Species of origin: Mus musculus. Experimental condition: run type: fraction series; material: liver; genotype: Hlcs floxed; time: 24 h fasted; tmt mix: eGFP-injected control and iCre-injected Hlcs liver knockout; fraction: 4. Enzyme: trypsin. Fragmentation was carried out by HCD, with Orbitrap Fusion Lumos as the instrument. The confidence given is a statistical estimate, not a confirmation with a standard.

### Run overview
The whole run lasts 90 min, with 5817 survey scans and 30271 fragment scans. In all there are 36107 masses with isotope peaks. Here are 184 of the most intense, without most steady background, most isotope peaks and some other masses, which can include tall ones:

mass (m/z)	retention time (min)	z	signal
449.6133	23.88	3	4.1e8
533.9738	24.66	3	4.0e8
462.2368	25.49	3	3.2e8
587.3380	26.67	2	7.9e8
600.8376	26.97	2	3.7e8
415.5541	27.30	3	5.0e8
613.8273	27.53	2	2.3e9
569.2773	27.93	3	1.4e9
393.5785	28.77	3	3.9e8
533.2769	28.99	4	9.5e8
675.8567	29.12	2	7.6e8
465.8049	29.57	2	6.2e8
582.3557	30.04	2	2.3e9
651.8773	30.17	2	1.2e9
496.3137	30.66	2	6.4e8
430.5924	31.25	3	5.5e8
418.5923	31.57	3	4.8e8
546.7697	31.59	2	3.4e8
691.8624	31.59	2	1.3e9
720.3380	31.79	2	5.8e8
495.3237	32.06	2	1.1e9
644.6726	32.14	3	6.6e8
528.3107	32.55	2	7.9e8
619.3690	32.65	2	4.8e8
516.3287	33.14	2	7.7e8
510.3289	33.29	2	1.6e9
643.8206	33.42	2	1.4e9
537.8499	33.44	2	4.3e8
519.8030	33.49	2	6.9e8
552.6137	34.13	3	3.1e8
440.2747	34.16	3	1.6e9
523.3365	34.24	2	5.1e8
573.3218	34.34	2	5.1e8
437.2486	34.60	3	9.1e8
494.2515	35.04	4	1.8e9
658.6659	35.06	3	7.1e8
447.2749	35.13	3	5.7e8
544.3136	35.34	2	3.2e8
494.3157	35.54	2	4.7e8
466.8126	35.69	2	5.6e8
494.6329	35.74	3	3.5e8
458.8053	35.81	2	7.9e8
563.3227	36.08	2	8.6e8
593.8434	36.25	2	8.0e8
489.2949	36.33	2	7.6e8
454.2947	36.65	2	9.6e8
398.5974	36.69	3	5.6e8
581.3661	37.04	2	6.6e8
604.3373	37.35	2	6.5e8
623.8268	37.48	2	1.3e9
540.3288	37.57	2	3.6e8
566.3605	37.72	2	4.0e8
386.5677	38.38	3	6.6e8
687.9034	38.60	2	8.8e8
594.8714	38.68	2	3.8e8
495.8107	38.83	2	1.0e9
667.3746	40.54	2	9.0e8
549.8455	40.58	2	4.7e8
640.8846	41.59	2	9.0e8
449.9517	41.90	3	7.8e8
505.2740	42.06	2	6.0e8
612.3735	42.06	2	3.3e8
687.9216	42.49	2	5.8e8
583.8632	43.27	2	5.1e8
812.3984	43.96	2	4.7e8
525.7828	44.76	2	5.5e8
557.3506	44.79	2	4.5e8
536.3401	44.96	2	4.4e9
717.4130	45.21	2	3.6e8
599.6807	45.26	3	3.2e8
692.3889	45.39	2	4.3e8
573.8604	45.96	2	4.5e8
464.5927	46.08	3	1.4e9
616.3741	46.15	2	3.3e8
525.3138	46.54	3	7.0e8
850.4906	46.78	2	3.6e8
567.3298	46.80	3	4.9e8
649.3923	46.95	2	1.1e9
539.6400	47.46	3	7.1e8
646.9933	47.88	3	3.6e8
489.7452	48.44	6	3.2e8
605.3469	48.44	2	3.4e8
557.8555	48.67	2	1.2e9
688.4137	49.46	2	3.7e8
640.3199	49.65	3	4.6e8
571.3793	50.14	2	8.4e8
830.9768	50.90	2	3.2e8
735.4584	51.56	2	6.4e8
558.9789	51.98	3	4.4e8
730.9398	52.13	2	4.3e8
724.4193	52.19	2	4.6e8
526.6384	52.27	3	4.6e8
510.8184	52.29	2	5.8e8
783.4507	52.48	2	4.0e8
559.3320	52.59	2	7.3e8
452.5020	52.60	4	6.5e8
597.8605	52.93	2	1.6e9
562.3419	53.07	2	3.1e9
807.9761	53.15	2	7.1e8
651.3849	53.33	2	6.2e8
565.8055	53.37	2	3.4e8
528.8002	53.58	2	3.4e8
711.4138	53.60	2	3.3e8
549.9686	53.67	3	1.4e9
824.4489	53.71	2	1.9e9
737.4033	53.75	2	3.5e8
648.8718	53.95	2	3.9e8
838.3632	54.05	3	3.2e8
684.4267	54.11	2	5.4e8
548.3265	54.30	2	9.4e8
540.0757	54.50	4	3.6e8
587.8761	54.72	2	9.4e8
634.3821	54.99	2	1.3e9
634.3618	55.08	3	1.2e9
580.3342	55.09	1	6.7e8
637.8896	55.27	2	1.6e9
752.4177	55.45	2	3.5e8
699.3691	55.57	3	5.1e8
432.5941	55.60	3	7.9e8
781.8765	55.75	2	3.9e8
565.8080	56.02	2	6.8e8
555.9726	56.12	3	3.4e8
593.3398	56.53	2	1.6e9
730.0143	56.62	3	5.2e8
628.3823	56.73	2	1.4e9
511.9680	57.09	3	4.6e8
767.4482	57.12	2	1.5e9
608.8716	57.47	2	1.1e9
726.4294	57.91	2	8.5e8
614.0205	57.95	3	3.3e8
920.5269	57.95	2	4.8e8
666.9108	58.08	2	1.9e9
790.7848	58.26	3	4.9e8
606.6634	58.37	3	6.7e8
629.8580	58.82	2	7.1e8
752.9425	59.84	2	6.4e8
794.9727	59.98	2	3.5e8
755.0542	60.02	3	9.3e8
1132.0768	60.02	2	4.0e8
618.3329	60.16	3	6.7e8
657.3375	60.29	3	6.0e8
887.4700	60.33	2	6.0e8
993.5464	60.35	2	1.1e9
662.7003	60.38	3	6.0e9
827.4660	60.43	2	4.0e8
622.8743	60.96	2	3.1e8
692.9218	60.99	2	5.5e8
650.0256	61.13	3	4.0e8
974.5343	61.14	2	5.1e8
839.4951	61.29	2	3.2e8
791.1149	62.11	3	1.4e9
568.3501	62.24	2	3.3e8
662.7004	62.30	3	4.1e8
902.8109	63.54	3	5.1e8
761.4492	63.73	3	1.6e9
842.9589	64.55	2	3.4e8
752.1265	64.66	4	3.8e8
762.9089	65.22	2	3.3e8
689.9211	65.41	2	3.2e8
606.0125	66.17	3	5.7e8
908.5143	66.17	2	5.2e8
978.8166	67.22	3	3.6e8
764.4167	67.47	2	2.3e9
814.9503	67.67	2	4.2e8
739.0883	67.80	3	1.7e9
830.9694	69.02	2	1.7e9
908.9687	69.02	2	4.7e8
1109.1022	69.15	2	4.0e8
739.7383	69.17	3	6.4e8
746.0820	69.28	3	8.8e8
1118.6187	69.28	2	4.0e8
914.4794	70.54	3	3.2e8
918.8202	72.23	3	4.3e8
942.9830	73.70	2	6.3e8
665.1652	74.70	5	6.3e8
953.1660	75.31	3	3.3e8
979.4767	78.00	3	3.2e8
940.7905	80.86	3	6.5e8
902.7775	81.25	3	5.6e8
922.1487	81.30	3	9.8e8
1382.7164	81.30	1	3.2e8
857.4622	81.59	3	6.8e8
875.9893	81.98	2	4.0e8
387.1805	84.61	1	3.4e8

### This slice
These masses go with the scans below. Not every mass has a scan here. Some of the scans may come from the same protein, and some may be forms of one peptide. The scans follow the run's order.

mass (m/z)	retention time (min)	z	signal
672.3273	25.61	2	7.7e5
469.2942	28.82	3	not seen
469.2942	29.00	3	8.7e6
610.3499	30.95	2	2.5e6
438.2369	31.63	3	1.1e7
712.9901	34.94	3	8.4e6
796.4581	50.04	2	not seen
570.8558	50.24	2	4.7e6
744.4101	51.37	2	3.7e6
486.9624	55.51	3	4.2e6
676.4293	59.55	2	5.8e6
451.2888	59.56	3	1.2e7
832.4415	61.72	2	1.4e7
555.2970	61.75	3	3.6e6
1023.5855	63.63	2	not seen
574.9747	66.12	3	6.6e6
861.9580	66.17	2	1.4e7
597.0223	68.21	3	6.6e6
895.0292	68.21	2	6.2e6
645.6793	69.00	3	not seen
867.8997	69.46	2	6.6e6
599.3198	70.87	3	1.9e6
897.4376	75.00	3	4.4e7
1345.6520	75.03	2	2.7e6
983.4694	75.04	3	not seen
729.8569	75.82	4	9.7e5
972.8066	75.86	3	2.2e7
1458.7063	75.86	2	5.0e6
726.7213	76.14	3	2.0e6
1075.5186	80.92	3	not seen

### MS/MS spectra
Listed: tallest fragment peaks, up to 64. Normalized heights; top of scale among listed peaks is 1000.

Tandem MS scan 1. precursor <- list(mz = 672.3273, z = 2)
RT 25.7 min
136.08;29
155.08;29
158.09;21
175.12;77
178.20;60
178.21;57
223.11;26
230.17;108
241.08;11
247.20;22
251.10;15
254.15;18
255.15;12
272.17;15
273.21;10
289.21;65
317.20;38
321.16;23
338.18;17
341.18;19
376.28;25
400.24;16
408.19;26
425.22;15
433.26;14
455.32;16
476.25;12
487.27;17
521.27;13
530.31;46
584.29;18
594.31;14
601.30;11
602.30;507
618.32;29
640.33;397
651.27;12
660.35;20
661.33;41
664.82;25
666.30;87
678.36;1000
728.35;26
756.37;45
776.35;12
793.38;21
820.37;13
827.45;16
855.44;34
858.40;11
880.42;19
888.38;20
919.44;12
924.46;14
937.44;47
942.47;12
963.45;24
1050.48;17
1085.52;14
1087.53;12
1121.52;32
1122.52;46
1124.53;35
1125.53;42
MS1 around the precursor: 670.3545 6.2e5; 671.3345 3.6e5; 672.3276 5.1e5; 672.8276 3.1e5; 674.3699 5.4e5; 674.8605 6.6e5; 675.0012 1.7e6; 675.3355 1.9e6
Ions assigned: 175.12 -> y1 +R; 338.18 -> y2 +Y; 425.22 -> y3 +S; 678.36 -> y6 +PGV; 793.38 -> y7 +D; 880.42 -> y8 +S; 317.20 -> b1 +(+229.16)-S; 666.30 -> b4 +M(+15.99)SD; 820.37 -> b6 +PG; 919.44 -> b7 +V; 158.09 -> y1-NH3; 321.16 -> y2-NH3; 408.19 -> y3-NH3; 660.35 -> y6-H2O; 661.33 -> y6-NH3; 776.35 -> y7-NH3; 963.45 -> y9-CH4SO; 400.24 -> b2-CH4SO; 487.27 -> b3-CH4SO; 602.30 -> b4-CH4SO; 756.37 -> b6-CH4SO; 855.44 -> b7-CH4SO; 942.47 -> b8-CH4SO; 289.21 -> a1; 640.33 -> prec-CH4SO²⁺; 155.08 -> internal PG; 223.11 -> internal SY-CO; 251.10 -> internal SY; 254.15 -> internal PGV; 341.18 -> internal PGVS; 136.08 -> imm. Y; 230.17 -> intact tag
Proposed sequence: (+229.16)-SM(+15.99)SDPGVSYR [0.99]

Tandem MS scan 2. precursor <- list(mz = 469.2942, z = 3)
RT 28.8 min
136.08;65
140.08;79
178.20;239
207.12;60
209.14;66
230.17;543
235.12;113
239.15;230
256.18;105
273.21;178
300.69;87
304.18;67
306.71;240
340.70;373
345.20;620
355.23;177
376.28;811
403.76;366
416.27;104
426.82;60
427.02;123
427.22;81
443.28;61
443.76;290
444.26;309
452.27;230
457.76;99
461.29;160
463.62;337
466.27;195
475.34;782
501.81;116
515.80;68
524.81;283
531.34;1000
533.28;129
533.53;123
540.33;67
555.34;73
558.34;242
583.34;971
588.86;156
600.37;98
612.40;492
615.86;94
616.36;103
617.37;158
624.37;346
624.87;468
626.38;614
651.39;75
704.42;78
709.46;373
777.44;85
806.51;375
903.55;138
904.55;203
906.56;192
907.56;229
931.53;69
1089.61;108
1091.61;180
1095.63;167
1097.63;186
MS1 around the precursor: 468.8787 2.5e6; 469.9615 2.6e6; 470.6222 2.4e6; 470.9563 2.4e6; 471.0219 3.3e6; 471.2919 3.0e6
Ions assigned: 376.28 -> y1 +K(+229.16); 475.34 -> y2 +V; 612.40 -> y3 +H; 306.71 -> y3²⁺; 709.46 -> y4 +P; 355.23 -> y4²⁺; 806.51 -> y5 +P; 403.76 -> y5²⁺; 531.34 -> y7²⁺ +VR; 345.20 -> b1 +(+229.16)-D; 444.26 -> b2 +V; 600.37 -> b3 +R; 300.69 -> b3²⁺; 931.53 -> b6 +PPH; 466.27 -> b6²⁺; 515.80 -> b7²⁺ +V; 583.34 -> b3-NH3; 340.70 -> b4-NH3²⁺; 777.44 -> b5-NH3; 457.76 -> b6-NH3²⁺; 416.27 -> a2; 463.62 -> prec-NH3³⁺; 207.12 -> internal PH-CO; 235.12 -> internal PH; 256.18 -> internal VR; 230.17 -> intact tag
Proposed sequence: (+229.16)-DVRPPHVK(+229.16) [0.99]

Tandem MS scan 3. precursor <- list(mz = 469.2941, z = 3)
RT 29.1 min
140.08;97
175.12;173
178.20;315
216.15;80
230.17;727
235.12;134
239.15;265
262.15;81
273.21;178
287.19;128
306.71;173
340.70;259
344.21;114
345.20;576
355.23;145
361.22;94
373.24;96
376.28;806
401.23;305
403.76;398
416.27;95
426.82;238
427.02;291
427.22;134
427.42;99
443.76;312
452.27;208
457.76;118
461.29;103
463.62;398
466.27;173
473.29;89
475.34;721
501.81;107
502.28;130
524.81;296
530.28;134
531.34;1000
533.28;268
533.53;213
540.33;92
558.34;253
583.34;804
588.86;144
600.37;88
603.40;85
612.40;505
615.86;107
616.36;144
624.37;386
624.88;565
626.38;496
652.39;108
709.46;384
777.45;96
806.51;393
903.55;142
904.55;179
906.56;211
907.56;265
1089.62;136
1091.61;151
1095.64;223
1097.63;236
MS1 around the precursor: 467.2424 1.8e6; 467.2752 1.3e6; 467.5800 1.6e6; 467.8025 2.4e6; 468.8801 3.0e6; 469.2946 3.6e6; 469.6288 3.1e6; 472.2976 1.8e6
Same precursor as scan 2 and at about the same time. The peaks in common include scan 2's y2, y3, y3²⁺, y4, y4²⁺, y5, y5²⁺ and y7²⁺.
Ions assigned: 376.28 -> y1 +K(+229.16); 475.34 -> y2 +V; 612.40 -> y3 +H; 306.71 -> y3²⁺; 709.46 -> y4 +P; 355.23 -> y4²⁺; 806.51 -> y5 +P; 403.76 -> y5²⁺; 531.34 -> y7²⁺ +VR; 345.20 -> b1 +(+229.16)-D; 600.37 -> b3 +VR; 466.27 -> b6²⁺ +PPH; 473.29 -> y6-NH3²⁺; 583.34 -> b3-NH3; 340.70 -> b4-NH3²⁺; 777.45 -> b5-NH3; 457.76 -> b6-NH3²⁺; 416.27 -> a2; 463.62 -> prec-NH3³⁺; 235.12 -> internal PH; 230.17 -> intact tag
Proposed sequence: (+229.16)-DVRPPHVK(+229.16) [0.99]

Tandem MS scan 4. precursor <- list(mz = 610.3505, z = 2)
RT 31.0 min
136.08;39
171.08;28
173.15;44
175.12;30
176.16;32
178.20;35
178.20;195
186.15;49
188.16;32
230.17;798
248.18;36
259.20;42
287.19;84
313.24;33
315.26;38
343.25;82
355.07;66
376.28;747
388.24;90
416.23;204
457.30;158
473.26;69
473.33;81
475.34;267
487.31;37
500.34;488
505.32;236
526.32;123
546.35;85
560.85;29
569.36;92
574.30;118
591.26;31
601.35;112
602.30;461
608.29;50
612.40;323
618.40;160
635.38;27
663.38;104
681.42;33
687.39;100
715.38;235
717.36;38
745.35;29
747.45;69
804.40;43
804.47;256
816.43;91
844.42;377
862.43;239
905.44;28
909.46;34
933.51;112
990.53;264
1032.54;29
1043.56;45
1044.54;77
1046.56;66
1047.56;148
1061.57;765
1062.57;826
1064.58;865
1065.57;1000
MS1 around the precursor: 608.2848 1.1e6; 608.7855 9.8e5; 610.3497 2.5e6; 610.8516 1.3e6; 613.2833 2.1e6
Ions assigned: 376.28 -> y1 +K(+229.16); 505.32 -> y2 +E; 618.40 -> y3 +I; 747.45 -> y4 +E; 804.47 -> y5 +G; 933.51 -> y6 +E; 287.19 -> b1 +(+229.16)-G; 416.23 -> b2 +E; 473.26 -> b3 +G; 602.30 -> b4 +E; 715.38 -> b5 +I; 844.42 -> b6 +E; 487.31 -> y2-H2O; 259.20 -> a1; 388.24 -> a2; 574.30 -> a4; 687.39 -> a5; 816.43 -> a6; 601.35 -> prec-H2O²⁺; 230.17 -> intact tag
Proposed sequence: (+229.16)-GEGEIEK(+229.16) [0.99]

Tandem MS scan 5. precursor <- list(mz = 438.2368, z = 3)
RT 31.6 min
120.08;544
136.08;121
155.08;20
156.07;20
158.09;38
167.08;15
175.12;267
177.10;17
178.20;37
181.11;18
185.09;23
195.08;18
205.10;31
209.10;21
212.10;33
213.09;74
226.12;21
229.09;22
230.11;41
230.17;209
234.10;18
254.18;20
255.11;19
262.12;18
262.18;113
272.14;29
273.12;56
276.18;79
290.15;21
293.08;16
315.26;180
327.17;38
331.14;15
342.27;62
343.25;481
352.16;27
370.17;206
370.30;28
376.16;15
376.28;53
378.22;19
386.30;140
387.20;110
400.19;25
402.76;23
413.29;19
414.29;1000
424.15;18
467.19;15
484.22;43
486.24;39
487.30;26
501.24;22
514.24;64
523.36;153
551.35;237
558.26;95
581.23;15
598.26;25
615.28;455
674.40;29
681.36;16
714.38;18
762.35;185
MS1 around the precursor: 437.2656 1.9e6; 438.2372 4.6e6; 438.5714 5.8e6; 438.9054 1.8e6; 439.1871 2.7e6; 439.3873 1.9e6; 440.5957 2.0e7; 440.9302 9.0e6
Ions assigned: 175.12 -> y1 +R; 290.15 -> y2 +D; 387.20 -> y3 +P; 501.24 -> y4 +N; 558.26 -> y5 +G; 615.28 -> y6 +G; 762.35 -> y7 +F; 343.25 -> b1 +(+229.16)-I; 414.29 -> b2 +A; 551.35 -> b3 +H; 276.18 -> b3²⁺; 378.22 -> b5²⁺ +FG; 158.09 -> y1-NH3; 272.14 -> y2-H2O; 273.12 -> y2-NH3; 370.17 -> y3-NH3; 484.22 -> y4-NH3; 598.26 -> y6-NH3; 315.26 -> a1; 386.30 -> a2; 523.36 -> a3; 177.10 -> internal FG-CO; 181.11 -> internal AH-CO; 185.09 -> internal PD-CO; 205.10 -> internal FG; 209.10 -> internal AH; 212.10 -> internal NP; 213.09 -> internal PD; 229.09 -> internal GGN; 262.12 -> internal FGG; 376.16 -> internal FGGN; 120.08 -> imm. F; 230.17 -> intact tag
Proposed sequence: (+229.16)-IAHFGGNPDR [0.99]

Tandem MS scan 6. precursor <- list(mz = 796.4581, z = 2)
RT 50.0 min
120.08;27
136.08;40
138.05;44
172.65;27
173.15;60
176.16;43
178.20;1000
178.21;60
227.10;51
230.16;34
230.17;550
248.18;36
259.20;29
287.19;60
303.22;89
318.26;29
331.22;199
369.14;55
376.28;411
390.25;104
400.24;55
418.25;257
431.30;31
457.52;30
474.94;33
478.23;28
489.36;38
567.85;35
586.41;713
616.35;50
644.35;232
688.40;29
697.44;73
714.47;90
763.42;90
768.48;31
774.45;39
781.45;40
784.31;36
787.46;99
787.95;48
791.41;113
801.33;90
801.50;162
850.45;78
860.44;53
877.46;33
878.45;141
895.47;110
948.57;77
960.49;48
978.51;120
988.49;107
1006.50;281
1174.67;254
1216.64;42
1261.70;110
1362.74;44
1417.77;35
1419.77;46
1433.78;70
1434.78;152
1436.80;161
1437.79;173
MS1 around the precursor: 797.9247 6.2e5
Ions assigned: 376.28 -> y1 +K(+229.16); 489.36 -> y2 +L; 586.41 -> y3 +P; 714.47 -> y4 +Q; 801.50 -> y5 +S; 948.57 -> y6 +F; 1174.67 -> y8 +PE; 1261.70 -> y9 +S; 331.22 -> b1 +(+229.16)-T; 418.25 -> b2 +S; 644.35 -> b4 +PE; 791.41 -> b5 +F; 878.45 -> b6 +S; 1006.50 -> b7 +Q; 1216.64 -> b9 +PL; 697.44 -> y4-NH3; 400.24 -> b2-H2O; 860.44 -> b6-H2O; 988.49 -> b7-H2O; 303.22 -> a1; 390.25 -> a2; 616.35 -> a4; 763.42 -> a5; 850.45 -> a6; 978.51 -> a7; 787.46 -> prec-H2O²⁺; 787.95 -> prec-NH3²⁺; 227.10 -> internal PE; 120.08 -> imm. F; 230.17 -> intact tag
Proposed sequence: (+229.16)-TSPEFSQPLK(+229.16) [0.99]

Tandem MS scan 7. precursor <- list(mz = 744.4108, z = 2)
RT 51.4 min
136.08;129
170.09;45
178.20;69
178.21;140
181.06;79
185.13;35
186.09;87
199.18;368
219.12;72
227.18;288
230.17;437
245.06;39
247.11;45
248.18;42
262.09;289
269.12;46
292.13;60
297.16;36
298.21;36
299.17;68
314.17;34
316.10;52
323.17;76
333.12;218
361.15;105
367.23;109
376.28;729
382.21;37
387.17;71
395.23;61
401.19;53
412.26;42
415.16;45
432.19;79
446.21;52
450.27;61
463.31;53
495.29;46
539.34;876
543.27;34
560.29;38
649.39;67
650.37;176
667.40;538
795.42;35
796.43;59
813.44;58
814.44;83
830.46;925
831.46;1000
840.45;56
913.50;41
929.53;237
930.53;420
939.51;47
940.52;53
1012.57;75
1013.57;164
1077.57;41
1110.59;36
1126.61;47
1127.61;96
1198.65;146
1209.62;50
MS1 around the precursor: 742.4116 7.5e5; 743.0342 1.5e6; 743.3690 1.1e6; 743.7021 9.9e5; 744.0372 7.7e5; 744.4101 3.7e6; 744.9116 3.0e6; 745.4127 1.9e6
Ions assigned: 376.28 -> y1 +K(+229.16); 539.34 -> y2 +Y; 667.40 -> y3 +Q; 830.46 -> y4 +Y; 929.53 -> y5 +V; 227.18 -> b2 +LL; 298.21 -> b3 +A; 412.26 -> b4 +N; 649.39 -> y3-H2O; 650.37 -> y3-NH3; 813.44 -> y4-NH3; 1012.57 -> y6-CH4SO; 1126.61 -> y7-CH4SO; 395.23 -> b4-NH3; 495.29 -> b5-CH4SO; 199.18 -> a2; 185.13 -> internal LA; 186.09 -> internal AN; 219.12 -> internal M(+15.99)V-CO; 247.11 -> internal M(+15.99)V; 262.09 -> internal NM(+15.99); 292.13 -> internal YQ; 299.17 -> internal LAN; 333.12 -> internal ANM(+15.99); 361.15 -> internal NM(+15.99)V; 432.19 -> internal ANM(+15.99)V; 446.21 -> internal LANM(+15.99); 136.08 -> imm. Y; 230.17 -> intact tag
Proposed sequence: LLANM(+15.99)VYQYK(+229.16) [0.99]

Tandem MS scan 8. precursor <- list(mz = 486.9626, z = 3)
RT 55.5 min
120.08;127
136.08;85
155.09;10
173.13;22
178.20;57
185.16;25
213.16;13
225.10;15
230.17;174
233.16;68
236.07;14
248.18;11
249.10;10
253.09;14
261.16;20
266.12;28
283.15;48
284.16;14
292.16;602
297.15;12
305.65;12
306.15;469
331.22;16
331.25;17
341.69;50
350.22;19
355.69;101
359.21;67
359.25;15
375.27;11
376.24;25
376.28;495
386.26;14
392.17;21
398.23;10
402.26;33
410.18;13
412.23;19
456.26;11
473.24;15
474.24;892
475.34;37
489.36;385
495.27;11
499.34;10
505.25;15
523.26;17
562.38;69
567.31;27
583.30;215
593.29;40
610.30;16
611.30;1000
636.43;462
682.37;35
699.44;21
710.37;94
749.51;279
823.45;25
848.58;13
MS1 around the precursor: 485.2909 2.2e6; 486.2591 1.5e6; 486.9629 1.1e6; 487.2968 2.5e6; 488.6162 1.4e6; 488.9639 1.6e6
Ions assigned: 376.28 -> y1 +K(+229.16); 489.36 -> y2 +I; 636.43 -> y3 +F; 749.51 -> y4 +L; 848.58 -> y5 +V; 359.21 -> b1 +(+229.16)-E; 474.24 -> b2 +D; 611.30 -> b3 +H; 306.15 -> b3²⁺; 710.37 -> b4 +V; 355.69 -> b4²⁺; 823.45 -> b5 +L; 412.23 -> b5²⁺; 359.25 -> y1-NH3; 593.29 -> b3-H2O; 297.15 -> b3-H2O²⁺; 331.22 -> a1; 583.30 -> a3; 682.37 -> a4; 185.16 -> internal VL-CO; 213.16 -> internal VL; 225.10 -> internal DH-CO; 233.16 -> internal LF-CO; 253.09 -> internal DH; 261.16 -> internal LF; 350.22 -> internal HVL; 120.08 -> imm. F; 230.17 -> intact tag
Proposed sequence: (+229.16)-EDHVLFIK(+229.16) [0.99]

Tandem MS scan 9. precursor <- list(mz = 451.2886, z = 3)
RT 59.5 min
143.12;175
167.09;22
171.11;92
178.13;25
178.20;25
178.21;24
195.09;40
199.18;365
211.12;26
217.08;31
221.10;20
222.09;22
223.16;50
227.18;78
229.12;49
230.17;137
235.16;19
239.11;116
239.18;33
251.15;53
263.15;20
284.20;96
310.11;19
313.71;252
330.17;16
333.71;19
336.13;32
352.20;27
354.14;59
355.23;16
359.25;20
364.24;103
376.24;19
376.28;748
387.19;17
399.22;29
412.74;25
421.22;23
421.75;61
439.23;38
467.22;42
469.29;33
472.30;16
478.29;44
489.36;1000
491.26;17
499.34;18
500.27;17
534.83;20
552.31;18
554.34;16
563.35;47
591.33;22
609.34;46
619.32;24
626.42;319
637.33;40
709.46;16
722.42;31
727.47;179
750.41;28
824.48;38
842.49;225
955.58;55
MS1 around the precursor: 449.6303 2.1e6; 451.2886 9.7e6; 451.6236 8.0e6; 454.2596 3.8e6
Ions assigned: 376.28 -> y1 +K(+229.16); 489.36 -> y2 +L; 626.42 -> y3 +H; 313.71 -> y3²⁺; 727.47 -> y4 +T; 364.24 -> y4²⁺; 842.49 -> y5 +D; 421.75 -> y5²⁺; 955.58 -> y6 +L; 478.29 -> y6²⁺; 534.83 -> y7²⁺ +L; 563.35 -> y8²⁺ +G; 227.18 -> b2 +IL; 284.20 -> b3 +G; 359.25 -> y1-NH3; 709.46 -> y4-H2O; 355.23 -> y4-H2O²⁺; 824.48 -> y5-H2O; 412.74 -> y5-H2O²⁺; 469.29 -> y6-H2O²⁺; 554.34 -> y8-H2O²⁺; 199.18 -> a2; 143.12 -> internal LG-CO; 171.11 -> internal LG; 211.12 -> internal TH-CO; 217.08 -> internal DT; 221.10 -> internal TH-H2O; 223.16 -> internal HL-CO; 229.12 -> internal LD; 239.11 -> internal TH; 251.15 -> internal HL; 330.17 -> internal LDT; 336.13 -> internal DTH-H2O; 352.20 -> internal THL; 354.14 -> internal DTH; 399.22 -> internal GLLD; 467.22 -> internal LDTH; 230.17 -> intact tag
Proposed sequence: ILGLLDTHLK(+229.16) [0.99]

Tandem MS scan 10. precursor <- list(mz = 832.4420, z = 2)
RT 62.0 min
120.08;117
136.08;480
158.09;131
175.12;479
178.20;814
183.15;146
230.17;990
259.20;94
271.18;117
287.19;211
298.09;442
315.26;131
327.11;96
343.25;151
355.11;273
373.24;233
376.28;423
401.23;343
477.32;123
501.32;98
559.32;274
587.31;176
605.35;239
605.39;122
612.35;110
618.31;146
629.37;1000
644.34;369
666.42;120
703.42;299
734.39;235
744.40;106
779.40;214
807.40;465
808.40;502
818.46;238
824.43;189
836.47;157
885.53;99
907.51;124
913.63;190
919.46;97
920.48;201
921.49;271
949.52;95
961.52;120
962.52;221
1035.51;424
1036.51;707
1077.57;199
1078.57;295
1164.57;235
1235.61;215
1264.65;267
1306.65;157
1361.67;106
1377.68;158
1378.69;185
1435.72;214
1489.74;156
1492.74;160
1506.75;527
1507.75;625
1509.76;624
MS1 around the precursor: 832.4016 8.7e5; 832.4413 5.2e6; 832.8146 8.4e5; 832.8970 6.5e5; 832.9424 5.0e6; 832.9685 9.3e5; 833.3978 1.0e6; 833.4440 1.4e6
Ions assigned: 175.12 -> y1 +R; 501.32 -> y5; 629.37 -> y6 +Q; 744.40 -> y7 +D; 1077.57 -> y10 +GYL; 1377.68 -> y12 +NW; 287.19 -> b1 +(+229.16)-G; 401.23 -> b2 +N; 587.31 -> b3 +W; 644.34 -> b4 +G; 807.40 -> b5 +Y; 920.48 -> b6 +L; 1035.51 -> b7 +D; 158.09 -> y1-NH3; 271.18 -> y2-NH3; 612.35 -> y6-NH3; 259.20 -> a1; 373.24 -> a2; 559.32 -> a3; 779.40 -> a5; 136.08 -> imm. Y; 230.17 -> intact tag; 1378.69 -> y12 M+1
Proposed sequence: (+229.16)-GNWGYLDQAAALR [0.99]

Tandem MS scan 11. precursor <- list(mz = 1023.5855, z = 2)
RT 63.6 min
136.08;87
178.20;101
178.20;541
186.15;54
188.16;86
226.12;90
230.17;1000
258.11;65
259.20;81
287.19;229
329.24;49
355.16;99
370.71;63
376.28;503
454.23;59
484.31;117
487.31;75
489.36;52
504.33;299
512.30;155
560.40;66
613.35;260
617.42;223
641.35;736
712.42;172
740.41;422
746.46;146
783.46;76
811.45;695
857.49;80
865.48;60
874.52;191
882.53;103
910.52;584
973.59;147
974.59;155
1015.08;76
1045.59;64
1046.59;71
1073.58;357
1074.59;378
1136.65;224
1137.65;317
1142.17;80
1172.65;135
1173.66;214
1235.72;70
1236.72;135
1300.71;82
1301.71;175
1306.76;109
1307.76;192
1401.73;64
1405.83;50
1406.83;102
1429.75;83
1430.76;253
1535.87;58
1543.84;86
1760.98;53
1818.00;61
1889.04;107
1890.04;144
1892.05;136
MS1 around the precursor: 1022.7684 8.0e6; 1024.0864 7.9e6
Ions assigned: 376.28 -> y1 +K(+229.16); 504.33 -> y2 +Q; 617.42 -> y3 +I; 746.46 -> y4 +E; 874.52 -> y5 +Q; 973.59 -> y6 +V; 1136.65 -> y7 +Y; 1235.72 -> y8 +V; 1306.76 -> y9 +A; 1405.83 -> y10 +V; 287.19 -> b1 +(+229.16)-G; 512.30 -> b3 +PQ; 641.35 -> b4 +E; 740.41 -> b5 +V; 811.45 -> b6 +A; 910.52 -> b7 +V; 1073.58 -> b8 +Y; 1172.65 -> b9 +V; 1300.71 -> b10 +Q; 1429.75 -> b11 +E; 487.31 -> y2-NH3; 857.49 -> y5-NH3; 259.20 -> a1; 484.31 -> a3; 613.35 -> a4; 712.42 -> a5; 783.46 -> a6; 882.53 -> a7; 1045.59 -> a8; 1015.08 -> prec-NH3²⁺; 226.12 -> internal PQ; 258.11 -> internal QE; 355.16 -> internal PQE; 454.23 -> internal PQEV; 136.08 -> imm. Y; 230.17 -> intact tag; 974.59 -> y6 M+1; 1046.59 -> a8 M+1; 1074.59 -> b8 M+1
Proposed sequence: (+229.16)-GPQEVAVYVQEIQK(+229.16) [0.99]

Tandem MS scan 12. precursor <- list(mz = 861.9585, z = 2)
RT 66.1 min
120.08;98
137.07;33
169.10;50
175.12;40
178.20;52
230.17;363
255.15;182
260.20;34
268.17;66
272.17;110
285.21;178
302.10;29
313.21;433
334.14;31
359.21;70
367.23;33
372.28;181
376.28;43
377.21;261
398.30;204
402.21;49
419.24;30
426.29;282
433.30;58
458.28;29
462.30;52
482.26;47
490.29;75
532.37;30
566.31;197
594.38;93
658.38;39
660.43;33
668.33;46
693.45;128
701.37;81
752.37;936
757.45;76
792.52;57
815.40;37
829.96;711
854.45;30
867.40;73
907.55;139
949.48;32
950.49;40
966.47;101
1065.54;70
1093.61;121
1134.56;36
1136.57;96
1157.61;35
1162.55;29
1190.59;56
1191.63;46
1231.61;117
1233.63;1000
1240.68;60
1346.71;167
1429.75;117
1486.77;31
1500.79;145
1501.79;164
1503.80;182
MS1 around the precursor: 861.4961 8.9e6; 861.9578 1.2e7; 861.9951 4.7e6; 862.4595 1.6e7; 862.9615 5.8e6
Ions assigned: 175.12 -> y1 +R; 272.17 -> y2 +P; 419.24 -> y3 +F; 566.31 -> y4 +F; 752.37 -> y6 +GE; 867.40 -> y7 +D; 966.47 -> y8 +V; 1065.54 -> y9 +V; 1136.57 -> y10 +A; 1233.63 -> y11 +P; 1346.71 -> y12 +I; 377.21 -> b1 +(+229.16)-M(+15.99); 490.29 -> b2 +I; 658.38 -> b4 +PA; 757.45 -> b5 +V; 1157.61 -> b9; 255.15 -> y2-NH3; 402.21 -> y3-NH3; 426.29 -> b2-CH4SO; 594.38 -> b4-CH4SO; 693.45 -> b5-CH4SO; 792.52 -> b6-CH4SO; 907.55 -> b7-CH4SO; 1093.61 -> b9-CH4SO; 1240.68 -> b10-CH4SO; 462.30 -> a2; 829.96 -> prec-CH4SO²⁺; 169.10 -> internal PA; 268.17 -> internal PAV; 302.10 -> internal DGE; 334.14 -> internal GEF; 367.23 -> internal PAVV; 482.26 -> internal PAVVD; 120.08 -> imm. F; 230.17 -> intact tag
Proposed sequence: (+229.16)-M(+15.99)IPAVVDGEFFPR [0.99]
Probable co-eluting peptide: (+229.16)-EVGADFTIQVGK(+229.16) [z=2] - 376.28 -> y1; 433.30 -> y2; 458.28 -> b2; 532.37 -> y3; 660.43 -> y4; 701.37 -> b5; 949.48 -> b7

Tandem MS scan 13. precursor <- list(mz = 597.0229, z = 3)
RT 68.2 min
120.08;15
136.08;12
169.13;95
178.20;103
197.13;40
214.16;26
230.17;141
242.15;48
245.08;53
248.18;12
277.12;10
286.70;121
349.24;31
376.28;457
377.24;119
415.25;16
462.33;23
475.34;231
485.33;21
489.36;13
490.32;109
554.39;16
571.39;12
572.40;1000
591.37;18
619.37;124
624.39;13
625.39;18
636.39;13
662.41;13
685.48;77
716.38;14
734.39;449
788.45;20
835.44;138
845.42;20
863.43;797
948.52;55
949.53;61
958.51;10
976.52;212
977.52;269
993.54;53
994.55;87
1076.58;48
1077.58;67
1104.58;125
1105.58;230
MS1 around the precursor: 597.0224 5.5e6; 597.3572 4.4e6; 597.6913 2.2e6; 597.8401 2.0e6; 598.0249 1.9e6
Ions assigned: 376.28 -> y1 +K(+229.16); 475.34 -> y2 +V; 572.40 -> y3 +P; 286.70 -> y3²⁺; 685.48 -> y4 +I; 377.24 -> b1 +(+229.16)-F; 490.32 -> b2 +I; 619.37 -> b3 +E; 734.39 -> b4 +D; 863.43 -> b5 +E; 976.52 -> b6 +L; 1104.58 -> b7 +Q; 554.39 -> y3-H2O; 716.38 -> b4-H2O; 845.42 -> b5-H2O; 958.51 -> b6-H2O; 349.24 -> a1; 462.33 -> a2; 591.37 -> a3; 835.44 -> a5; 948.52 -> a6; 1076.58 -> a7; 169.13 -> internal PV-CO; 197.13 -> internal PV; 214.16 -> internal LQ-CO; 242.15 -> internal LQ; 245.08 -> internal ED; 120.08 -> imm. F; 230.17 -> intact tag; 949.53 -> a6 M+1
Proposed sequence: (+229.16)-FIEDELQIPVK(+229.16) [0.99]

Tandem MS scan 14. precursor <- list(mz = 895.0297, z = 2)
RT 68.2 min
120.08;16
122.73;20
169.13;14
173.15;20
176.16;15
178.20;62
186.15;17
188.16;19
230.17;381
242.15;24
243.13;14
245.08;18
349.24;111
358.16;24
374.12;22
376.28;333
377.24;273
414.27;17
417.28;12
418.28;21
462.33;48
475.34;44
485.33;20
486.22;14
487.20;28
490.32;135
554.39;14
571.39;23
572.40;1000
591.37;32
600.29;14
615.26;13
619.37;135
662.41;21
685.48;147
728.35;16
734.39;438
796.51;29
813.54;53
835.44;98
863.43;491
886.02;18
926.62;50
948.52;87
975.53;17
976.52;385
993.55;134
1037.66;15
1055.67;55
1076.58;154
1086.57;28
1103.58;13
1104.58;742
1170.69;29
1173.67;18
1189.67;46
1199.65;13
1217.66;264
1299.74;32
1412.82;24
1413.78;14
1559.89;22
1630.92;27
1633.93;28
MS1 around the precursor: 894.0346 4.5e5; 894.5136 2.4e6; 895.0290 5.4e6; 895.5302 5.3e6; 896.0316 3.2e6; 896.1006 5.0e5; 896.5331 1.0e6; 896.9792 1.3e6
The same neutral mass as scan 13, at another charge and at about the same time. Shared peaks include scan 13's b4, b5, b6, b7, y1, y2, y3 and y4.
Ions assigned: 376.28 -> y1 +K(+229.16); 475.34 -> y2 +V; 572.40 -> y3 +P; 685.48 -> y4 +I; 813.54 -> y5 +Q; 926.62 -> y6 +L; 1055.67 -> y7 +E; 1170.69 -> y8 +D; 1299.74 -> y9 +E; 1412.82 -> y10 +I; 377.24 -> b1 +(+229.16)-F; 490.32 -> b2 +I; 619.37 -> b3 +E; 734.39 -> b4 +D; 863.43 -> b5 +E; 976.52 -> b6 +L; 1104.58 -> b7 +Q; 1217.66 -> b8 +I; 1413.78 -> b10 +PV; 554.39 -> y3-H2O; 796.51 -> y5-NH3; 1037.66 -> y7-H2O; 1086.57 -> b7-H2O; 1199.65 -> b8-H2O; 349.24 -> a1; 462.33 -> a2; 591.37 -> a3; 835.44 -> a5; 948.52 -> a6; 1076.58 -> a7; 1189.67 -> a8; 886.02 -> prec-H2O²⁺; 242.15 -> internal LQ; 243.13 -> internal IE; 245.08 -> internal ED; 358.16 -> internal IED; 374.12 -> internal EDE; 486.22 -> internal DELQ; 487.20 -> internal IEDE; 120.08 -> imm. F; 230.17 -> intact tag
Proposed sequence: (+229.16)-FIEDELQIPVK(+229.16) [0.99]

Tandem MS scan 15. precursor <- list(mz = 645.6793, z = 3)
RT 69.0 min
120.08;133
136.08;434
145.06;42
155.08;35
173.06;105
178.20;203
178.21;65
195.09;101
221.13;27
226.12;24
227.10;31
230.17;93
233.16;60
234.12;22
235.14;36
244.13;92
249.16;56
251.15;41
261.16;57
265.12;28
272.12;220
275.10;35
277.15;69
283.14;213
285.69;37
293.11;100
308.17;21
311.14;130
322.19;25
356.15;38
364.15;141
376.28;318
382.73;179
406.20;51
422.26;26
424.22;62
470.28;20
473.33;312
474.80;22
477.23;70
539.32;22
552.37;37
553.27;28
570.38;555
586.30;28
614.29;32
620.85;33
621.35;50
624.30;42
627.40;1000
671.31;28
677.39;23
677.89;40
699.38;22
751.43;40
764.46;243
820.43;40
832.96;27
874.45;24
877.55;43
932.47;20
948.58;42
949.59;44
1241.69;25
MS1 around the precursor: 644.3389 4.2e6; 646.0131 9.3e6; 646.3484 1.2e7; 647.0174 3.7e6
Ions assigned: 376.28 -> y1 +K(+229.16); 473.33 -> y2 +P; 570.38 -> y3 +P; 285.69 -> y3²⁺; 627.40 -> y4 +G; 764.46 -> y5 +H; 382.73 -> y5²⁺; 877.55 -> y6 +L; 948.58 -> y7 +A; 474.80 -> y7²⁺; 539.32 -> y8²⁺ +E; 620.85 -> y9²⁺ +Y; 677.39 -> y10²⁺ +L; 173.06 -> b2 +DG; 272.12 -> b3 +V; 552.37 -> y3-H2O; 145.06 -> a2; 244.13 -> a3; 155.08 -> internal GP; 195.09 -> internal HG; 233.16 -> internal FL-CO; 249.16 -> internal LY-CO; 251.15 -> internal LH; 261.16 -> internal FL; 265.12 -> internal YE-CO; 275.10 -> internal YE-H2O; 277.15 -> internal LY; 283.14 -> internal YF-CO; 293.11 -> internal YE; 308.17 -> internal LHG; 311.14 -> internal YF; 322.19 -> internal ALH; 364.15 -> internal YEA; 406.20 -> internal LYE; 424.22 -> internal YFL; 477.23 -> internal LYEA; 553.27 -> internal FLYE; 120.08 -> imm. F; 136.08 -> imm. Y; 230.17 -> intact tag; 621.35 -> y9²⁺ M+1; 949.59 -> y7 M+1
Proposed sequence: DGVYFLYEALHGPPK(+229.16) [0.99]

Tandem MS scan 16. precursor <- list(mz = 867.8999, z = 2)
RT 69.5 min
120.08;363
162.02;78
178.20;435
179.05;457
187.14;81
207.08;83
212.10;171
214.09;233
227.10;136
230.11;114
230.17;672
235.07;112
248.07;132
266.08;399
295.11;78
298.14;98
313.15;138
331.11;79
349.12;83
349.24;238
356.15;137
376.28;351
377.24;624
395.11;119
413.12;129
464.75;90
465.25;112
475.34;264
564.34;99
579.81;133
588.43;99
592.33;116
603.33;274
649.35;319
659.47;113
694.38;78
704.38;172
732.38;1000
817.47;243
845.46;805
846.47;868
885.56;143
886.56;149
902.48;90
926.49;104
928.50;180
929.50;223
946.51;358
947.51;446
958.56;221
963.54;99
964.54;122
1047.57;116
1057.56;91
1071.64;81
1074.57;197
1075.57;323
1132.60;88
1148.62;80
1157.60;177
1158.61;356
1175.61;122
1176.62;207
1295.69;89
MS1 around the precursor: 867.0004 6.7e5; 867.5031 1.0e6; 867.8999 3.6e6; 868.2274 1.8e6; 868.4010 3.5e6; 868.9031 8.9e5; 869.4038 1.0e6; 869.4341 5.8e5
Ions assigned: 179.05 -> y1 +C(+57.02); 266.08 -> y2 +S; 413.12 -> y3 +M(+15.99); 377.24 -> b1 +(+229.16)-F; 603.33 -> b3 +PE; 732.38 -> b4 +E; 845.46 -> b5 +L; 946.51 -> b6 +T; 1074.57 -> b7 +Q; 1175.61 -> b8 +T; 248.07 -> y2-H2O; 349.12 -> y3-CH4SO; 395.11 -> y3-H2O; 928.50 -> b6-H2O; 1157.60 -> b8-H2O; 349.24 -> a1; 704.38 -> a4; 817.47 -> a5; 207.08 -> internal M(+15.99)S-CO; 212.10 -> internal TQ-H2O; 227.10 -> internal PE; 230.11 -> internal TQ; 235.07 -> internal M(+15.99)S; 295.11 -> internal FM(+15.99); 356.15 -> internal PEE; 120.08 -> imm. F; 230.17 -> intact tag; 846.47 -> b5 M+1
Proposed sequence: (+229.16)-FPEELTQTFM(+15.99)SC(+57.02) [0.99]

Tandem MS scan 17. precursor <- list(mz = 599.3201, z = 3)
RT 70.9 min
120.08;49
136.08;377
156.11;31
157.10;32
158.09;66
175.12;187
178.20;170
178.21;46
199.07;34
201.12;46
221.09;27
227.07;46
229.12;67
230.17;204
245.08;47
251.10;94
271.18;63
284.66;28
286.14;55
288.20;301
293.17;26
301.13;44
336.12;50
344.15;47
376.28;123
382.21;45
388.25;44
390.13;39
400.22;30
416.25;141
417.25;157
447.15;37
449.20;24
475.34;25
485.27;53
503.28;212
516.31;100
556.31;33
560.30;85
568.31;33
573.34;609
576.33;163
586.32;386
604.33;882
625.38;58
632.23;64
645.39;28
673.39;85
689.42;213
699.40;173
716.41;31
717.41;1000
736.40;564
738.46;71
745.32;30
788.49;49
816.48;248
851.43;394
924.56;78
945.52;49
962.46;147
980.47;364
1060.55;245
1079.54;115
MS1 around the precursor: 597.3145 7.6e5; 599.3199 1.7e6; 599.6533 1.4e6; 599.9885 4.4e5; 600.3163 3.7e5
Ions assigned: 175.12 -> y1 +R; 288.20 -> y2 +L; 417.25 -> y3 +E; 516.31 -> y4 +V; 573.34 -> y5 +G; 736.40 -> y6 +Y; 851.43 -> y7 +D; 980.47 -> y8 +E; 1079.54 -> y9 +V; 416.25 -> b1 +(+229.16)-W; 503.28 -> b2 +S; 604.33 -> b3 +T; 717.41 -> b4 +L; 816.48 -> b5 +V; 945.52 -> b6 +E; 1060.55 -> b7 +D; 158.09 -> y1-NH3; 271.18 -> y2-NH3; 400.22 -> y3-NH3; 556.31 -> y5-NH3; 962.46 -> y8-H2O; 485.27 -> b2-H2O; 586.32 -> b3-H2O; 699.40 -> b4-H2O; 388.25 -> a1; 576.33 -> a3; 689.42 -> a4; 788.49 -> a5; 157.10 -> internal GV; 201.12 -> internal VE-CO; 221.09 -> internal YG; 227.07 -> internal ED-H2O; 229.12 -> internal VE; 245.08 -> internal ED; 286.14 -> internal GVE; 336.12 -> internal DYG; 344.15 -> internal VED; 449.20 -> internal YGVE; 136.08 -> imm. Y; 230.17 -> intact tag
Proposed sequence: (+229.16)-WSTLVEDYGVELR [0.99]

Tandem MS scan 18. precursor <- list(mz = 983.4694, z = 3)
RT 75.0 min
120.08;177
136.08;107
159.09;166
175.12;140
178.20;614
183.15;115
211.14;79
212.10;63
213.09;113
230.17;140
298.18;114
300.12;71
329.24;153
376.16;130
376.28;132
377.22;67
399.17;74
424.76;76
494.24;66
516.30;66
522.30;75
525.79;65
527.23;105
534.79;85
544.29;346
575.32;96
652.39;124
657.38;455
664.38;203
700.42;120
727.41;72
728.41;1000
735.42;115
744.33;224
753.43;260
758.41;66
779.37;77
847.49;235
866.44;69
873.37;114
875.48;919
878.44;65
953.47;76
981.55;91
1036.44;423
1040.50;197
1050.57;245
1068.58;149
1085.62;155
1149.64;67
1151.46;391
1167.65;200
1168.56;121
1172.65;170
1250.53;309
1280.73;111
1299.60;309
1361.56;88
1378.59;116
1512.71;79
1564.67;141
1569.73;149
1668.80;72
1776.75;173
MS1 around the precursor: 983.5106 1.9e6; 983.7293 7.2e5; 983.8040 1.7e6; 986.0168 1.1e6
Ions assigned: 175.12 -> y1 +R; 494.24 -> y3 +TW(+31.99); 744.33 -> y5 +SY; 873.37 -> y6 +E; 1036.44 -> y7 +Y; 1151.46 -> y8 +D; 1250.53 -> y9 +V; 1378.59 -> y10 +Q; 1564.67 -> y11 +W; 1776.75 -> y13 +PD; 544.29 -> b3 +(+229.16)-GQE; 657.38 -> b4 +L; 728.41 -> b5 +A; 875.48 -> b6 +F; 1085.62 -> b8 +PL; 1172.65 -> b9 +S; 376.16 -> y2-NH3; 1361.56 -> y10-NH3; 516.30 -> a3; 700.42 -> a5; 847.49 -> a6; 183.15 -> internal PL-CO; 211.14 -> internal PL; 213.09 -> internal PD; 298.18 -> internal PLS; 300.12 -> internal SPD; 399.17 -> internal PDW; 527.23 -> internal PDWQ; 120.08 -> imm. F; 136.08 -> imm. Y; 159.09 -> imm. W; 230.17 -> intact tag
Proposed sequence: (+229.16)-GQELAFPLSPDWQVDYESYTW(+31.99)R [0.90]

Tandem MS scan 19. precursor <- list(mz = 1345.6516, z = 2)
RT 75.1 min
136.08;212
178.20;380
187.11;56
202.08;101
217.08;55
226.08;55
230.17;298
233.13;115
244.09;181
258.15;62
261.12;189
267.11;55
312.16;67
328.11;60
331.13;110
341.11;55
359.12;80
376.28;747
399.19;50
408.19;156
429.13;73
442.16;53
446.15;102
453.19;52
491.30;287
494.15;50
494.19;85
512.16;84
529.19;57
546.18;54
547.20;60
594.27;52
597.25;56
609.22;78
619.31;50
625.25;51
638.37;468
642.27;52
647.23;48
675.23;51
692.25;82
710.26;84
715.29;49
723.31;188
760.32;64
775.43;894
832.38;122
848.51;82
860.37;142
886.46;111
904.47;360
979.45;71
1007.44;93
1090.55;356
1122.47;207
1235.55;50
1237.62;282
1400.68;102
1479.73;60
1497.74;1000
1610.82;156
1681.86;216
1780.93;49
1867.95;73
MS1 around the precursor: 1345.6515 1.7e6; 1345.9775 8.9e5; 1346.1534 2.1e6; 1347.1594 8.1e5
Ions assigned: 376.28 -> y1 +K(+229.16); 491.30 -> y2 +D; 638.37 -> y3 +F; 775.43 -> y4 +H; 904.47 -> y5 +E; 1090.55 -> y6 +W; 1237.62 -> y7 +F; 1400.68 -> y8 +Y; 1497.74 -> y9 +P; 1610.82 -> y10 +L; 1681.86 -> y11 +A; 1780.93 -> y12 +V; 1867.95 -> y13 +S; 494.19 -> b4; 609.22 -> b5 +D; 710.26 -> b6 +T; 886.46 -> y5-H2O; 1479.73 -> y9-H2O; 692.25 -> b6-H2O; 187.11 -> internal SV; 202.08 -> internal SN; 217.08 -> internal DT; 226.08 -> internal NE-H2O; 233.13 -> internal PY-CO; 244.09 -> internal NE; 258.15 -> internal SVA; 261.12 -> internal PY; 267.11 -> internal EH; 331.13 -> internal SNE; 341.11 -> internal NED-H2O; 359.12 -> internal NED; 408.19 -> internal PYF; 446.15 -> internal SNED; 453.19 -> internal WEH; 594.27 -> internal PYFW; 723.31 -> internal PYFWE; 860.37 -> internal PYFWEH; 136.08 -> imm. Y; 230.17 -> intact tag
Proposed sequence: YSNEDTLSVALPYFWEHFDK(+229.16) [0.99]

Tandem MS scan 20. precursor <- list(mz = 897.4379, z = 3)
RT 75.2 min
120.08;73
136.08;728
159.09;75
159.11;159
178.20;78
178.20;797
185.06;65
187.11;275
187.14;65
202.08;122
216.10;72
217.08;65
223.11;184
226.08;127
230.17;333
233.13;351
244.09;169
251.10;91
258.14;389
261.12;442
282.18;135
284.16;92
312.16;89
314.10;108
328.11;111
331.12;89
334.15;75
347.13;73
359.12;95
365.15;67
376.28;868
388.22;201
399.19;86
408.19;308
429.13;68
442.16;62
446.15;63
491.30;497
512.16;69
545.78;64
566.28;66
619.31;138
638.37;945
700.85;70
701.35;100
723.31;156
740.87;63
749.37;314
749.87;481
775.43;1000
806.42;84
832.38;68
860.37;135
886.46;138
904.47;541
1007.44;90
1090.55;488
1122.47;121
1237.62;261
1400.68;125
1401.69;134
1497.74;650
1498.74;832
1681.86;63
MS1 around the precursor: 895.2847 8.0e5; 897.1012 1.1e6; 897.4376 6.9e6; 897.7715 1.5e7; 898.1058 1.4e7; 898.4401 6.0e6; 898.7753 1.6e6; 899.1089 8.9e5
Same neutral mass as scan 19, at another charge and at about the same time. The peaks in common include scan 19's y3, y4, y5, y6, y7, y8, y9 and y11.
Ions assigned: 376.28 -> y1 +K(+229.16); 491.30 -> y2 +D; 638.37 -> y3 +F; 775.43 -> y4 +H; 388.22 -> y4²⁺; 904.47 -> y5 +E; 1090.55 -> y6 +W; 545.78 -> y6²⁺; 1237.62 -> y7 +F; 619.31 -> y7²⁺; 1400.68 -> y8 +Y; 700.85 -> y8²⁺; 1497.74 -> y9 +P; 749.37 -> y9²⁺; 1681.86 -> y11 +AL; 251.10 -> b2 +YS; 365.15 -> b3 +N; 886.46 -> y5-H2O; 347.13 -> b3-H2O; 223.11 -> a2; 159.11 -> internal SV-CO; 187.11 -> internal SV; 202.08 -> internal SN; 216.10 -> internal NE-CO; 217.08 -> internal DT; 226.08 -> internal NE-H2O; 233.13 -> internal PY-CO; 244.09 -> internal NE; 258.14 -> internal SVA; 261.12 -> internal PY; 282.18 -> internal ALP; 331.12 -> internal SNE; 334.15 -> internal FW; 359.12 -> internal NED; 408.19 -> internal PYF; 446.15 -> internal SNED; 723.31 -> internal PYFWE; 860.37 -> internal PYFWEH; 120.08 -> imm. F; 136.08 -> imm. Y; 159.09 -> imm. W; 230.17 -> intact tag; 701.35 -> y8²⁺ M+1; 749.87 -> y9²⁺ M+1; 1401.69 -> y8 M+1; 1498.74 -> y9 M+1
Proposed sequence: YSNEDTLSVALPYFWEHFDK(+229.16) [0.99]

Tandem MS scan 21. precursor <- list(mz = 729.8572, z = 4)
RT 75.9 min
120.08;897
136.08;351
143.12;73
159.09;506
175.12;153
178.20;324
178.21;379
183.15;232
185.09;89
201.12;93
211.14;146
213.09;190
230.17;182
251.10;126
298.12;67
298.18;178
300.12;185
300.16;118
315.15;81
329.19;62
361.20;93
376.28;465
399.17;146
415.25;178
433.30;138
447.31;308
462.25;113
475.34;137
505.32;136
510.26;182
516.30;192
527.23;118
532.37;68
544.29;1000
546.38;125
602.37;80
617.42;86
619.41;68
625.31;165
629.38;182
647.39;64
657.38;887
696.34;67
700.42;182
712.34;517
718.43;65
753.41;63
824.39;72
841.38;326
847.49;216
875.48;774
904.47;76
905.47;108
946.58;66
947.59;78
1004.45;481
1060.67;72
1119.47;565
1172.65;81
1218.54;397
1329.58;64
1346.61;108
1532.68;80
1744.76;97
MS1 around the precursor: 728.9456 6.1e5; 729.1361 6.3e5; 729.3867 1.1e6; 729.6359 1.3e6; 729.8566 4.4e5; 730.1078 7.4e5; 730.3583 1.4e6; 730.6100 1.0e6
Relative to scan 18, the neutral mass is about 31.99 Da lighter. Shared peaks include that scan's b3, b4, b6, b9 and y1. Shifted by that mass: scan 18's y3 to 462.25, y5 to 712.34, y6 to 841.38, y7 to 1004.45, y8 to 1119.47.
Ions assigned: 175.12 -> y1 +R; 361.20 -> y2 +W; 462.25 -> y3 +T; 625.31 -> y4 +Y; 712.34 -> y5 +S; 841.38 -> y6 +E; 1004.45 -> y7 +Y; 1119.47 -> y8 +D; 1218.54 -> y9 +V; 1346.61 -> y10 +Q; 1532.68 -> y11 +W; 1744.76 -> y13 +PD; 415.25 -> b2 +(+229.16)-GQ; 544.29 -> b3 +E; 657.38 -> b4 +L; 875.48 -> b6 +AF; 1172.65 -> b9 +PLS; 1329.58 -> y10-NH3; 516.30 -> a3; 629.38 -> a4; 847.49 -> a6; 183.15 -> internal PL-CO; 185.09 -> internal SP; 201.12 -> internal LS; 211.14 -> internal PL; 213.09 -> internal PD; 251.10 -> internal SY; 298.18 -> internal PLS; 300.12 -> internal SPD; 315.15 -> internal WQ; 399.17 -> internal PDW; 510.26 -> internal PLSPD; 527.23 -> internal PDWQ; 696.34 -> internal PLSPDW; 120.08 -> imm. F; 136.08 -> imm. Y; 159.09 -> imm. W; 230.17 -> intact tag
Proposed sequence: (+229.16)-GQELAFPLSPDWQVDYESYTWR [0.99]

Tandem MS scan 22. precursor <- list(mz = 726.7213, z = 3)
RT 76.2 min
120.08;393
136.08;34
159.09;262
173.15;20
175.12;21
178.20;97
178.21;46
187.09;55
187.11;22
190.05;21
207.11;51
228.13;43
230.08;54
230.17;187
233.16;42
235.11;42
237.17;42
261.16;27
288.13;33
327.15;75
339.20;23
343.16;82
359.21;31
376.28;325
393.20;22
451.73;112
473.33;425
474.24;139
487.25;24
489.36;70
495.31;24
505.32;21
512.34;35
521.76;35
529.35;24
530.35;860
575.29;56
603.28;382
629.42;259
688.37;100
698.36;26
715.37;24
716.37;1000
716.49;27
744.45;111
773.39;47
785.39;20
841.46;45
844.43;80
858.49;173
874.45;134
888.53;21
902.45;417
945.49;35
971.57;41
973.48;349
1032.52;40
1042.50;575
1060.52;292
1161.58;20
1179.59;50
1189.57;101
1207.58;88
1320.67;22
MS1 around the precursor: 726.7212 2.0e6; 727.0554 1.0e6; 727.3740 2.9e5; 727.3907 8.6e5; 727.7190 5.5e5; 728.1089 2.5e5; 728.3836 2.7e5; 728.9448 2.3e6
Ions assigned: 376.28 -> y1 +K(+229.16); 473.33 -> y2 +P; 237.17 -> y2²⁺; 530.35 -> y3 +G; 629.42 -> y4 +V; 744.45 -> y5 +D; 858.49 -> y6 +N; 971.57 -> y7 +L; 359.21 -> b1 +(+229.16)-E; 474.24 -> b2 +D; 603.28 -> b3 +E; 716.37 -> b4 +L; 902.45 -> b5 +W; 973.48 -> b6 +A; 1060.52 -> b7 +S; 1207.58 -> b8 +F; 1320.67 -> b9 +L; 512.34 -> y3-H2O; 841.46 -> y6-NH3; 698.36 -> b4-H2O; 1042.50 -> b7-H2O; 1189.57 -> b8-H2O; 575.29 -> a3; 688.37 -> a4; 874.45 -> a5; 945.49 -> a6; 1032.52 -> a7; 1179.59 -> a8; 207.11 -> internal SF-CO; 228.13 -> internal LN; 230.08 -> internal ND; 233.16 -> internal FL-CO; 235.11 -> internal SF; 261.16 -> internal FL; 343.16 -> internal LND; 120.08 -> imm. F; 159.09 -> imm. W; 230.17 -> intact tag
Proposed sequence: (+229.16)-EDELWASFLNDVGPK(+229.16) [0.99]

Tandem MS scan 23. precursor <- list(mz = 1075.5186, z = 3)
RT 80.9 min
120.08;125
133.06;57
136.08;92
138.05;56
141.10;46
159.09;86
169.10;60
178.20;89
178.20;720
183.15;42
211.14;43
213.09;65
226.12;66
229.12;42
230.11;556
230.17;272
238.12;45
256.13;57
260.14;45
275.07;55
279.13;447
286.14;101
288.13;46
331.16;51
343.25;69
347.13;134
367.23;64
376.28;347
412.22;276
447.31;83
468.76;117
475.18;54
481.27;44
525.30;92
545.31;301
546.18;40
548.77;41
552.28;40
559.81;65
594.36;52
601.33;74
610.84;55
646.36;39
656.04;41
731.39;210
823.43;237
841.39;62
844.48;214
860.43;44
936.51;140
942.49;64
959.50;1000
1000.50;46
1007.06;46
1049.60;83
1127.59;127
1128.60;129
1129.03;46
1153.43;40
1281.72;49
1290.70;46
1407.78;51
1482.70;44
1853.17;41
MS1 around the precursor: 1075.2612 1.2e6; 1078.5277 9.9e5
Ions assigned: no ion series assigned
Proposed sequence: no reliable match

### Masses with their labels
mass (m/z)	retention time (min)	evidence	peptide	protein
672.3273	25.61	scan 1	(+229.16)-SM(+15.99)SDPGVSYR	Pdha1
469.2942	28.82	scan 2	(+229.16)-DVRPPHVK(+229.16)	Ces2c
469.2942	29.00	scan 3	(+229.16)-DVRPPHVK(+229.16)	Ces2c
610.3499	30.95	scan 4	(+229.16)-GEGEIEK(+229.16)	Eea1
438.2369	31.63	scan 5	(+229.16)-IAHFGGNPDR	Ces2c
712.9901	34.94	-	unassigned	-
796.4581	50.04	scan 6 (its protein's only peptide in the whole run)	(+229.16)-TSPEFSQPLK(+229.16)	Tmx1 (rests on one peptide)
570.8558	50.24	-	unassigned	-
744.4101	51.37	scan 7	LLANM(+15.99)VYQYK(+229.16)	Psmb5
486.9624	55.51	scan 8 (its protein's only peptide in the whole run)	(+229.16)-EDHVLFIK(+229.16)	Psme4 (rests on one peptide)
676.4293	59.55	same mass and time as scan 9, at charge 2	ILGLLDTHLK(+229.16)	Eef1g
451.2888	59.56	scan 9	ILGLLDTHLK(+229.16)	Eef1g
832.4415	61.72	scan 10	(+229.16)-GNWGYLDQAAALR	Ces2c
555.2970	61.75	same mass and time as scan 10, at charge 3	(+229.16)-GNWGYLDQAAALR	Ces2c
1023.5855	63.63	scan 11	(+229.16)-GPQEVAVYVQEIQK(+229.16)	Eea1
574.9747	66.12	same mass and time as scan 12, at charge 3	(+229.16)-M(+15.99)IPAVVDGEFFPR	Ces2c
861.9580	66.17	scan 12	(+229.16)-M(+15.99)IPAVVDGEFFPR	Ces2c
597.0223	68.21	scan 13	(+229.16)-FIEDELQIPVK(+229.16)	Adss2
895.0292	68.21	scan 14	(+229.16)-FIEDELQIPVK(+229.16)	Adss2
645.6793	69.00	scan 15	DGVYFLYEALHGPPK(+229.16)	Adss2
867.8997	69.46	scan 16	(+229.16)-FPEELTQTFM(+15.99)SC(+57.02)	Eef1g
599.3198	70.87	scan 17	(+229.16)-WSTLVEDYGVELR	Psmd12
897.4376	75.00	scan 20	YSNEDTLSVALPYFWEHFDK(+229.16)	Eef1g
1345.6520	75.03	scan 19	YSNEDTLSVALPYFWEHFDK(+229.16)	Eef1g
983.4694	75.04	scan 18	(+229.16)-GQELAFPLSPDWQVDYESYTW(+31.99)R	Eef1g
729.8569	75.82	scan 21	(+229.16)-GQELAFPLSPDWQVDYESYTWR	Eef1g
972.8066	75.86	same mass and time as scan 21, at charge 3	(+229.16)-GQELAFPLSPDWQVDYESYTWR	Eef1g
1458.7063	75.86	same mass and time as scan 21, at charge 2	(+229.16)-GQELAFPLSPDWQVDYESYTWR	Eef1g
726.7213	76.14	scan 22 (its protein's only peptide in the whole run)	(+229.16)-EDELWASFLNDVGPK(+229.16)	Cfdp1 (rests on one peptide)
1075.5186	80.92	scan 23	unassigned	-

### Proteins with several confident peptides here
- Scans 2, 3, 5, 10 and 12: 4 peptides of Acylcarnitine hydrolase (Ces2c, Q91WG0). These scans cover residues 196-208, 214-223, 311-323 and 449-456 of its 561 residues.
- Scans 4 and 11: 2 peptides of Early endosome antigen 1 (Eea1, Q8BL66). These scans cover residues 279-292 and 1302-1308 of its 1411 residues.
- Scans 9, 16, 18, 19, 20 and 21: 4 peptides of Elongation factor 1-gamma (Eef1g, Q9D8N0). These scans cover residues 138-147, 297-316, 328-339 and 379-400 of its 437 residues.
- Scans 13, 14 and 15: 2 peptides of Adenylosuccinate synthetase isozyme 2 (Adss2, P46664). These scans cover residues 233-247 and 431-441 of its 456 residues.